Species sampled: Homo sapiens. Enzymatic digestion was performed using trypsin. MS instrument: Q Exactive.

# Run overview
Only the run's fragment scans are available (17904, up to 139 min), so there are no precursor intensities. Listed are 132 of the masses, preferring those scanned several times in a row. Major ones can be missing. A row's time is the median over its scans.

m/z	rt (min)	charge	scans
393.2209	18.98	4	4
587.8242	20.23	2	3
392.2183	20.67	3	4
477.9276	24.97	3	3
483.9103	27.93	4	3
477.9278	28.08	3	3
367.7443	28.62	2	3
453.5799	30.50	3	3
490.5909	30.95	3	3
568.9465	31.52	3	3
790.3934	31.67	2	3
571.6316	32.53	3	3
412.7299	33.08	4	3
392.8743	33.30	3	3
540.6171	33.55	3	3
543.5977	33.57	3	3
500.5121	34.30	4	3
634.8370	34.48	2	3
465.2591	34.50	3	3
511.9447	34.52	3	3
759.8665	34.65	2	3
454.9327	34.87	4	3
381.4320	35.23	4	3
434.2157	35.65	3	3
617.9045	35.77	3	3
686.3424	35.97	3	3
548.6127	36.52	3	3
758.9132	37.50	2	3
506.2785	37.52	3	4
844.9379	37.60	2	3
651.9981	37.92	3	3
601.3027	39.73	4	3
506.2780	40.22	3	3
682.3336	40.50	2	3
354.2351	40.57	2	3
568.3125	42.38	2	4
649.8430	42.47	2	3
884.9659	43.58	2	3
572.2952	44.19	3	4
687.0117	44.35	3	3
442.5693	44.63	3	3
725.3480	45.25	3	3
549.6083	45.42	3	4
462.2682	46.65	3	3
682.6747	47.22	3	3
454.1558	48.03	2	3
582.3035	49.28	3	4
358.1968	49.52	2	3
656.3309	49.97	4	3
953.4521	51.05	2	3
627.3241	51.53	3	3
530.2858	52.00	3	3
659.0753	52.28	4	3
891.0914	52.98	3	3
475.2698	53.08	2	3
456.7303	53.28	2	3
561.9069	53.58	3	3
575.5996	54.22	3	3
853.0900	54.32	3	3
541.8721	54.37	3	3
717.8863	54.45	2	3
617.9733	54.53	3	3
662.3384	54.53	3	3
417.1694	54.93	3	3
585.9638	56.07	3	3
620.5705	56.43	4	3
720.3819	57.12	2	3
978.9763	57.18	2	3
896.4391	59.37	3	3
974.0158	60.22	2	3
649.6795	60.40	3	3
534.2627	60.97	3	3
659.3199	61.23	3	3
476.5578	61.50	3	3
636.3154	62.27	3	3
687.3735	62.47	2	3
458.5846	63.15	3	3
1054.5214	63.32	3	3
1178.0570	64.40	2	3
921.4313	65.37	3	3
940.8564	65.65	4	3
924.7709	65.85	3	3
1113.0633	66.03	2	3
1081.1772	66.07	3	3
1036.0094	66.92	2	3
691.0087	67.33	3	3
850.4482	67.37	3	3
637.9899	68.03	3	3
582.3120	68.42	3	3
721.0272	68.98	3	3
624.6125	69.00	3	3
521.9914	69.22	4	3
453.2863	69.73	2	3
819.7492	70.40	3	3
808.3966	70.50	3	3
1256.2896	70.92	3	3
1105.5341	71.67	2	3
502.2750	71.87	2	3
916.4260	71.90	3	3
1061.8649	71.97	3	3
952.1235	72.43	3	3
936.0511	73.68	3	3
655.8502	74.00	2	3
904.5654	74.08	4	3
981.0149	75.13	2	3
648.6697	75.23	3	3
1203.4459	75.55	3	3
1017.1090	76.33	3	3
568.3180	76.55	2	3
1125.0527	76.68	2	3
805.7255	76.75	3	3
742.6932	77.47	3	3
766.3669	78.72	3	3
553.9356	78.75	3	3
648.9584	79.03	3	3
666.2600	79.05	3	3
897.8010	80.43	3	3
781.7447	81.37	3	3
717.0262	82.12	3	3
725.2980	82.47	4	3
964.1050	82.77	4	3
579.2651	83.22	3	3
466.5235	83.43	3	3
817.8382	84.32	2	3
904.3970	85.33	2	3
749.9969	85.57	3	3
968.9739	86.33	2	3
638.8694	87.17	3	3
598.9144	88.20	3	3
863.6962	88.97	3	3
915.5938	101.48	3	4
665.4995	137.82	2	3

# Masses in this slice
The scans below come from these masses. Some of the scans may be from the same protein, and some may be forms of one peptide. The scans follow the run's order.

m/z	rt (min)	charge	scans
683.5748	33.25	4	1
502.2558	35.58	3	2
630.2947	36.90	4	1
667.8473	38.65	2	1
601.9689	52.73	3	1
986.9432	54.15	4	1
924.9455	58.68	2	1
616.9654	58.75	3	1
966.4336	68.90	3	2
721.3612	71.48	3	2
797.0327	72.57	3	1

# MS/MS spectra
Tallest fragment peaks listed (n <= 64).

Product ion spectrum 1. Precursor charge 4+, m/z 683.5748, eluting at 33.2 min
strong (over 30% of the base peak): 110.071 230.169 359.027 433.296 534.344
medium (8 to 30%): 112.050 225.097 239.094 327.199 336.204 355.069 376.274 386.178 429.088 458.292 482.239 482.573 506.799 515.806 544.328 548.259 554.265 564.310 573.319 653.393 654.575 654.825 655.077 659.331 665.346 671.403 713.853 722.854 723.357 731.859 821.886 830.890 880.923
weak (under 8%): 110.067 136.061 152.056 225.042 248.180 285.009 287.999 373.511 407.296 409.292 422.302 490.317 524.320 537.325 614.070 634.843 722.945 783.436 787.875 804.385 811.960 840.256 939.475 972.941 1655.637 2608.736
Likeliest peptide: [TMT6plex]-GRK[TMT6plex]DDDS[Phospho]DDESQSSHTGK[TMT6plex]
Posterior probability: 95%
Also possible: none found
Fragment matches: 376.274 y1, 433.296 y2, 534.344 y3, 671.403 y4, 336.204 y4++, 458.292 b4++, 515.806 b5++, 573.319 b6++, 653.393 y4-H2O, 327.199 y4-H2O++, 506.799 b5-H2O++, 564.310 b6-H2O++, 665.346 b8-H3PO4++, 722.854 b9-H3PO4++, 830.890 b11-H3PO4++, 225.097 internal SH, 110.071 imm(H), 230.169 cleaved tag, 723.357 b9-H3PO4++ M+1

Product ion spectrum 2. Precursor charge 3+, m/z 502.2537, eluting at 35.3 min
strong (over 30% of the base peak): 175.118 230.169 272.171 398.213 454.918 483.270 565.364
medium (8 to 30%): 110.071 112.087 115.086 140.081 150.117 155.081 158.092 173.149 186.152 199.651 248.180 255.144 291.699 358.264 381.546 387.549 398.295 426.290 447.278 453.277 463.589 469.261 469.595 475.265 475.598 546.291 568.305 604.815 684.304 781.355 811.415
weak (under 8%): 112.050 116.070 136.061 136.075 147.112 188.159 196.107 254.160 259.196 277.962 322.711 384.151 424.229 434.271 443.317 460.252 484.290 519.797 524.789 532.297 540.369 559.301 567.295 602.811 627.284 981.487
Likeliest peptide: [TMT6plex]-PVRPGGGDTS[Phospho]PR
Posterior probability: 65%
Also possible: [TMT6plex]-PVRPGGGDT[Phospho]SPR, 10%; something unlisted, 25%
Too few site-determining ions to place the modification firmly.
Fragment matches for the leading candidate: 175.118 y1, 272.171 y2, 426.290 b2, 291.699 b3++, 483.270 b8++, 158.092 y1-NH3, 254.160 y2-H2O, 255.144 y2-NH3, 981.487 y10-H3PO4, 565.364 b3-NH3, 524.789 b9-H2O++, 568.305 b10-H3PO4++, 398.295 a2, 469.595 p-H3PO4+++, 384.151 internal PGGGD, 112.087 imm(R-NH3), 230.169 cleaved tag

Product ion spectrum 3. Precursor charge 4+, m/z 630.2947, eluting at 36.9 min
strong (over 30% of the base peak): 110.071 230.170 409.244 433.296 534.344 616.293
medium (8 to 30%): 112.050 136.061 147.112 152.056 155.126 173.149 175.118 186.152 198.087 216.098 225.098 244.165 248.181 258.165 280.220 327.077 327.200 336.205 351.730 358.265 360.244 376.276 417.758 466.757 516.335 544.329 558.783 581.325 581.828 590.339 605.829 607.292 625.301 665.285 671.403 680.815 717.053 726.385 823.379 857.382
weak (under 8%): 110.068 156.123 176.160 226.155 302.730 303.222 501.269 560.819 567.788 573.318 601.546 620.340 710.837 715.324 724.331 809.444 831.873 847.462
Against scan 1, the neutral mass is about 213.12 Da lighter. Recurring here: scan 1's y1, y2, y3, y4 and y4++. Moved by the same mass, divided by the ion's charge: scan 1's b4++ to 351.730 (b2++ here), b5++ to 409.244 (b3++ here), b6++ to 466.757 (b4++ here).
Likeliest peptide: [TMT6plex]-K[TMT6plex]DDDS[Phospho]DDESQSSHTGK[TMT6plex]
Posterior probability: 99%
Also possible: none found
Fragment matches: 376.276 y1, 433.296 y2, 534.344 y3, 671.403 y4, 336.205 y4++, 351.730 b2++, 409.244 b3++, 466.757 b4++, 665.285 b7++, 358.265 y1-H2O, 516.335 y3-H2O, 327.200 y4-H2O++, 501.269 b5-H3PO4++, 558.783 b6-H3PO4++, 616.293 b7-H3PO4++, 680.815 b8-H3PO4++, 724.331 b9-H3PO4++, 831.873 b11-H3PO4++, 198.087 internal SQ-H2O, 216.098 internal SQ, 225.098 internal SH, 110.071 imm(H), 230.170 cleaved tag

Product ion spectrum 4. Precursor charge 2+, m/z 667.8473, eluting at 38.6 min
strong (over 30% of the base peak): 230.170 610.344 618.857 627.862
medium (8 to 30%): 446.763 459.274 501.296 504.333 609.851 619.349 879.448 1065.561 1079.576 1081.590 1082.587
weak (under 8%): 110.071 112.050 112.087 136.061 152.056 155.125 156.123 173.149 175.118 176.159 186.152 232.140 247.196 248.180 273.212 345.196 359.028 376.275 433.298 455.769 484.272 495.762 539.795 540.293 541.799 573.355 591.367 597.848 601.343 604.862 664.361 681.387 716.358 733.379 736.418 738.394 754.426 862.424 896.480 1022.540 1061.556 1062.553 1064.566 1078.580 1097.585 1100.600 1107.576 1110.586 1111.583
Likeliest peptide: [TMT6plex]-DRYS[Phospho]AGK[TMT6plex]
Posterior probability: 99%
Also possible: none found
Fragment matches: 376.275 y1, 433.298 y2, 504.333 y3, 345.196 b1, 501.296 b2, 664.361 b3, 573.355 y4-H3PO4, 736.418 y5-H3PO4, 446.763 y6-H3PO4++, 484.272 b2-NH3, 733.379 b4-H3PO4, 618.857 p-H3PO4++, 112.087 imm(R-NH3), 230.170 cleaved tag

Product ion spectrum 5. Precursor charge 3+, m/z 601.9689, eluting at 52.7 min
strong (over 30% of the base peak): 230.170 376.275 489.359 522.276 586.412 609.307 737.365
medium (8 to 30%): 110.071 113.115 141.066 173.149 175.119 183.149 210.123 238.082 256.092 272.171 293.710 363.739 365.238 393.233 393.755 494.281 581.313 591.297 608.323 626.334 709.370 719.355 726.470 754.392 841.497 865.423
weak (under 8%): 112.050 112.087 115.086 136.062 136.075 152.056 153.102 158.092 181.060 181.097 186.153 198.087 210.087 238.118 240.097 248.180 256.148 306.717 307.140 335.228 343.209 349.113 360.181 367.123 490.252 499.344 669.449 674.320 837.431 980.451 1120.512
Likeliest peptide: [TMT6plex]-YESQQN[Deamidated]GT[Phospho]PLK[TMT6plex]
Posterior probability: 90%
Also possible: none found
Fragment matches: 376.275 y1, 489.359 y2, 586.412 y3, 293.710 y3++, 393.233 b1, 522.276 b2, 609.307 b3, 737.365 b4, 865.423 b5, 980.451 b6, 669.449 y4-H3PO4, 335.228 y4-H3PO4++, 726.470 y5-H3PO4, 363.739 y5-H3PO4++, 841.497 y6-H3PO4, 591.297 b3-H2O, 719.355 b4-H2O, 1120.512 b8-H3PO4, 365.238 a1, 494.281 a2, 581.313 a3, 709.370 a4, 837.431 a5, 136.075 imm(Y), 230.170 cleaved tag

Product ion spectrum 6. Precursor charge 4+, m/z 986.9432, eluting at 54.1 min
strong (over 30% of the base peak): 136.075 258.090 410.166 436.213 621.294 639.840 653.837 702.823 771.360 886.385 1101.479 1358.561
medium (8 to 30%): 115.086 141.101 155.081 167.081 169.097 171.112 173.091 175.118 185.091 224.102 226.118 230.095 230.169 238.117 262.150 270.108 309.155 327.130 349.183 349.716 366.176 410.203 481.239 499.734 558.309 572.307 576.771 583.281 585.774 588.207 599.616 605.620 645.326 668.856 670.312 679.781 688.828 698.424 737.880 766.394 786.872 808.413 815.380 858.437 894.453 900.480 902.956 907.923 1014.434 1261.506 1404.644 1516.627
Likeliest peptide: [TMT6plex]-RRS[Phospho]SSDTAAYPAGTTAVGTPGN[Deamidated]GTPC[Carbamidomethyl]SQDTSFSSSR
Posterior probability: 55%
Also possible: [TMT6plex]-RRSS[Phospho]SDTAAYPAGTTAVGTPGNGTPC[Carbamidomethyl]SQDTSFSSSR isolated at M+1, 20%; [TMT6plex]-RRS[Phospho]SSDTAAYPAGTTAVGTPGNGTPC[Carbamidomethyl]SQDTSFSSSR isolated at M+1, 10%
Fragment matches for the leading candidate: 175.118 y1, 262.150 y2, 349.183 y3, 436.213 y4, 583.281 y5, 670.312 y6, 771.360 y7, 886.385 y8, 1101.479 y10, 1261.506 y11, 1358.561 y12, 679.781 y12++, 1516.627 y14, 499.734 b6++, 585.774 b8++, 621.294 b9++, 1404.644 b10, 702.823 b10++, 786.872 b12++, 815.380 b13++, 698.424 b4-H3PO4, 349.716 b4-H3PO4++, 900.480 b6-H3PO4, 576.771 b8-H2O++, 572.307 b9-H3PO4++, 653.837 b10-H3PO4++, 737.880 b12-H3PO4++, 766.394 b13-H3PO4++, 902.956 b16-H3PO4++, 141.101 internal PA-CO, 155.081 internal PG, 169.097 internal PA, 171.112 internal AV, 173.091 internal TA, 226.118 internal PAG, 230.095 internal PC[Carbamidomethyl]-CO, 258.090 internal PC[Carbamidomethyl], 270.108 internal PGN[Deamidated], 327.130 internal PGN[Deamidated]G, 588.207 internal PC[Carbamidomethyl]SQD, 136.075 imm(Y), 230.169 cleaved tag

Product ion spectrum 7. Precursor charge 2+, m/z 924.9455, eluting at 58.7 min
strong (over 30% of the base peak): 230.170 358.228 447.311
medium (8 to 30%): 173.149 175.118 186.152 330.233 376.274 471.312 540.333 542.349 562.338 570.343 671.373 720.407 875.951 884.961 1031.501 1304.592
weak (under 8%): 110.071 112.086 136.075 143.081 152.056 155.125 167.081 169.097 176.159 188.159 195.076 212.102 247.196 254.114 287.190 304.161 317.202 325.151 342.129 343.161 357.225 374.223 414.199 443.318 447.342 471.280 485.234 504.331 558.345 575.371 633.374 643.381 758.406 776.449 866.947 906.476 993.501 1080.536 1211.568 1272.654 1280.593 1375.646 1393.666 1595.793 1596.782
Likeliest peptide: [TMT6plex]-QLS[Phospho]MSSADSADAK[TMT6plex]
Posterior probability: 95%
Also possible: none found
Fragment matches: 376.274 y1, 447.311 y2, 562.338 y3, 633.374 y4, 720.407 y5, 906.476 y7, 993.501 y8, 1080.536 y9, 1211.568 y10, 358.228 b1, 471.312 b2, 1280.593 y11-H3PO4, 1393.666 y12-H3PO4, 540.333 b3-H3PO4, 671.373 b4-H3PO4, 758.406 b5-H3PO4, 1031.501 b8-H3PO4, 1304.592 b11-H3PO4, 330.233 a1, 443.318 a2, 875.951 p-H3PO4++, 230.170 cleaved tag

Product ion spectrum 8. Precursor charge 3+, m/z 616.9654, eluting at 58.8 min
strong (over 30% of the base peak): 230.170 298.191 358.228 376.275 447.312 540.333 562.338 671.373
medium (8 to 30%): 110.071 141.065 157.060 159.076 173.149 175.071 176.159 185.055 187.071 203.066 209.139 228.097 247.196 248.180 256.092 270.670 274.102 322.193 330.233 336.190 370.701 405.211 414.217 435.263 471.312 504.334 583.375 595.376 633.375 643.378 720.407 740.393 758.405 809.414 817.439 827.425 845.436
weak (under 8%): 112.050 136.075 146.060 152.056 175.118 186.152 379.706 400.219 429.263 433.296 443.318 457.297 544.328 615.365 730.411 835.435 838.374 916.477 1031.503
Same neutral mass as scan 7, at another charge and at about the same time. The peaks in common include that scan's b1, b2, y1, y2, y3, y4 and y5.
Likeliest peptide: [TMT6plex]-QLS[Phospho]MSSADSADAK[TMT6plex]
Posterior probability: 99%
Also possible: none found
Fragment matches: 376.275 y1, 447.312 y2, 562.338 y3, 633.375 y4, 720.407 y5, 835.435 y6, 358.228 b1, 471.312 b2, 544.328 y3-H2O, 615.365 y4-H2O, 540.333 b3-H3PO4, 671.373 b4-H3PO4, 758.405 b5-H3PO4, 838.374 b5-H2O, 845.436 b6-H3PO4, 916.477 b7-H3PO4, 1031.503 b8-H3PO4, 330.233 a1, 443.318 a2, 141.065 internal SA-H2O, 157.060 internal SS-H2O, 159.076 internal SA, 175.071 internal SS, 185.055 internal DS-H2O, 187.071 internal AD, 203.066 internal DS, 256.092 internal SAD-H2O, 274.102 internal SAD, 230.170 cleaved tag

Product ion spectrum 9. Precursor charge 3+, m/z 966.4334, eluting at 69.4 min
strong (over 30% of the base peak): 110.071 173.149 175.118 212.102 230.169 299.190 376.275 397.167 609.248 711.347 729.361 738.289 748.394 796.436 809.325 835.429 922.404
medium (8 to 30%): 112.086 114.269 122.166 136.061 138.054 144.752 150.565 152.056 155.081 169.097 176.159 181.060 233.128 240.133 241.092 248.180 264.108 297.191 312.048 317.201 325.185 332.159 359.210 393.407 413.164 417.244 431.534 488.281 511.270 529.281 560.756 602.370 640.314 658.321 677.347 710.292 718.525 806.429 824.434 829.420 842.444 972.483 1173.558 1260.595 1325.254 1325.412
Likeliest peptide: [TMT6plex]-S[Phospho]PDEALPGGLSGC[Carbamidomethyl]SSGSGHSPYALER
Posterior probability: 99%
Also possible: none found
Fragment matches: 175.118 y1, 417.244 y3, 488.281 y4, 748.394 y6, 835.429 y7, 972.483 y8, 1173.558 y11, 1260.595 y12, 397.167 b1, 609.248 b3, 738.289 b4, 809.325 b5, 922.404 b6, 511.270 b3-H3PO4, 640.314 b4-H3PO4, 711.347 b5-H3PO4, 824.434 b6-H3PO4, 710.292 a4, 155.081 internal PG, 212.102 internal PGG, 325.185 internal LPGG, 332.159 internal PYA, 413.164 internal PDEA, 110.071 imm(H), 112.086 imm(R-NH3), 230.169 cleaved tag

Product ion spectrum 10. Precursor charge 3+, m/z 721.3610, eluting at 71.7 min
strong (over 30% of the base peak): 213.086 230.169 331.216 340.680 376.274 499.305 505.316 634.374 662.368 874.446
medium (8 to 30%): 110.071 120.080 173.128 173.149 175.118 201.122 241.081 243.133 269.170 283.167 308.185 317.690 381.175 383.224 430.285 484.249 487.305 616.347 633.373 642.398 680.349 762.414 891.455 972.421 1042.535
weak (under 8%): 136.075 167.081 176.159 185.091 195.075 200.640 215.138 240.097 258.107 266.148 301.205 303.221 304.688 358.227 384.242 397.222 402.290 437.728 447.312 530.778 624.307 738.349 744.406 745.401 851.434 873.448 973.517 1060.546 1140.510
Likeliest peptide: [TMT6plex]-TVS[Phospho]YPDVSLEEQEK[TMT6plex]
Posterior probability: 99%
Also possible: none found
Fragment matches: 376.274 y1, 505.316 y2, 633.373 y3, 762.414 y4, 891.455 y5, 331.216 b1, 430.285 b2, 972.421 b6, 487.305 y2-H2O, 616.347 y3-NH3, 308.185 y3-H2O++, 744.406 y4-H2O, 873.448 y5-H2O, 499.305 b3-H3PO4, 662.368 b4-H3PO4, 874.446 b6-H3PO4, 973.517 b7-H3PO4, 1060.546 b8-H3PO4, 1140.510 b8-H2O, 303.221 a1, 402.290 a2, 173.128 internal SL-CO, 185.091 internal PD-CO, 201.122 internal SL, 213.086 internal PD, 215.138 internal LE-CO, 240.097 internal EQ-H2O, 243.133 internal LE, 258.107 internal EQ, 136.075 imm(Y), 230.169 cleaved tag

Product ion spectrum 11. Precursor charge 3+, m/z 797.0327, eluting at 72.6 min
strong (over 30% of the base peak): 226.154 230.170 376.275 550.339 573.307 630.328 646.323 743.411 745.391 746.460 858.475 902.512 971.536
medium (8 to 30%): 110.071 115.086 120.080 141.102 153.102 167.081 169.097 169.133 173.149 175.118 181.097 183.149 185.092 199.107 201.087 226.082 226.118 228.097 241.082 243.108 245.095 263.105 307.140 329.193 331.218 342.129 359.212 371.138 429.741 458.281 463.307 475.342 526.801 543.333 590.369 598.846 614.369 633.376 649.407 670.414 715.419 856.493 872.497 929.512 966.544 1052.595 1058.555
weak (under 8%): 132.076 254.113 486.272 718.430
Likeliest peptide: [Acetyl]-ASSHSSS[Phospho]PVPQGSSSDVFFK[TMT6plex]
Posterior probability: 45%
Also possible: [Acetyl]-ASSHSS[Phospho]SPVPQGSSSDVFFK[TMT6plex], 20%; [Acetyl]-ASSHS[Phospho]SSPVPQGSSSDVFFK[TMT6plex], 15%; [Acetyl]-ASS[Phospho]HSSSPVPQGSSSDVFFK[TMT6plex], 5%
Too few site-determining ions to place the modification firmly.
Fragment matches for the leading candidate: 376.275 y1, 670.414 y3, 971.536 y6, 486.272 y6++, 573.307 y8++, 201.087 b2, 110.071 imm(H), 120.080 imm(F), 230.170 cleaved tag

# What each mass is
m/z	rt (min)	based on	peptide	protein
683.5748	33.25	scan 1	[TMT6plex]-GRK[TMT6plex]DDDS[Phospho]DDESQSSHTGK[TMT6plex]	UFL1
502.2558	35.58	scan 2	[TMT6plex]-PVRPGGGDTS[Phospho]PR (uncertain)	PRRC2B, if the peptide is right
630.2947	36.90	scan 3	[TMT6plex]-K[TMT6plex]DDDS[Phospho]DDESQSSHTGK[TMT6plex]	UFL1
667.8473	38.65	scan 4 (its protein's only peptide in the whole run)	[TMT6plex]-DRYS[Phospho]AGK[TMT6plex]	DDX5 (rests on one peptide)
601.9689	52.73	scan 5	[TMT6plex]-YESQQN[Deamidated]GT[Phospho]PLK[TMT6plex]	PRRC2B
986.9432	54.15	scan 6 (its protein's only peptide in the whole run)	[TMT6plex]-RRS[Phospho]SSDTAAYPAGTTAVGTPGN[Deamidated]GTPC[Carbamidomethyl]SQDTSFSSSR (modification uncertain)	SETD1A (rests on one peptide)
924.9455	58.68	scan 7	[TMT6plex]-QLS[Phospho]MSSADSADAK[TMT6plex]	PRRC2B
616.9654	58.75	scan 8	[TMT6plex]-QLS[Phospho]MSSADSADAK[TMT6plex]	PRRC2B
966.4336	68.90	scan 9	[TMT6plex]-S[Phospho]PDEALPGGLSGC[Carbamidomethyl]SSGSGHSPYALER	PRRC2B
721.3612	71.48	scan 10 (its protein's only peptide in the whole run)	[TMT6plex]-TVS[Phospho]YPDVSLEEQEK[TMT6plex]	SKIL (rests on one peptide)
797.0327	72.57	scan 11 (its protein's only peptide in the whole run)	[Acetyl]-ASSHSSS[Phospho]PVPQGSSSDVFFK[TMT6plex] (site uncertain)	VPS54 (rests on one peptide)

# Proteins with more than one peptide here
- Scans 1 and 3: 2 peptides of E3 UFM1-protein ligase 1 (UFL1, O94874). These scans cover residues 452-469 of its 794 residues.
- Scans 5, 7, 8 and 9: 3 peptides of Protein PRRC2B (PRRC2B, Q5JSZ5). These scans cover residues 414-426, 1456-1466 and 1470-1495 of its 2229 residues. Scan 2 may belong here too.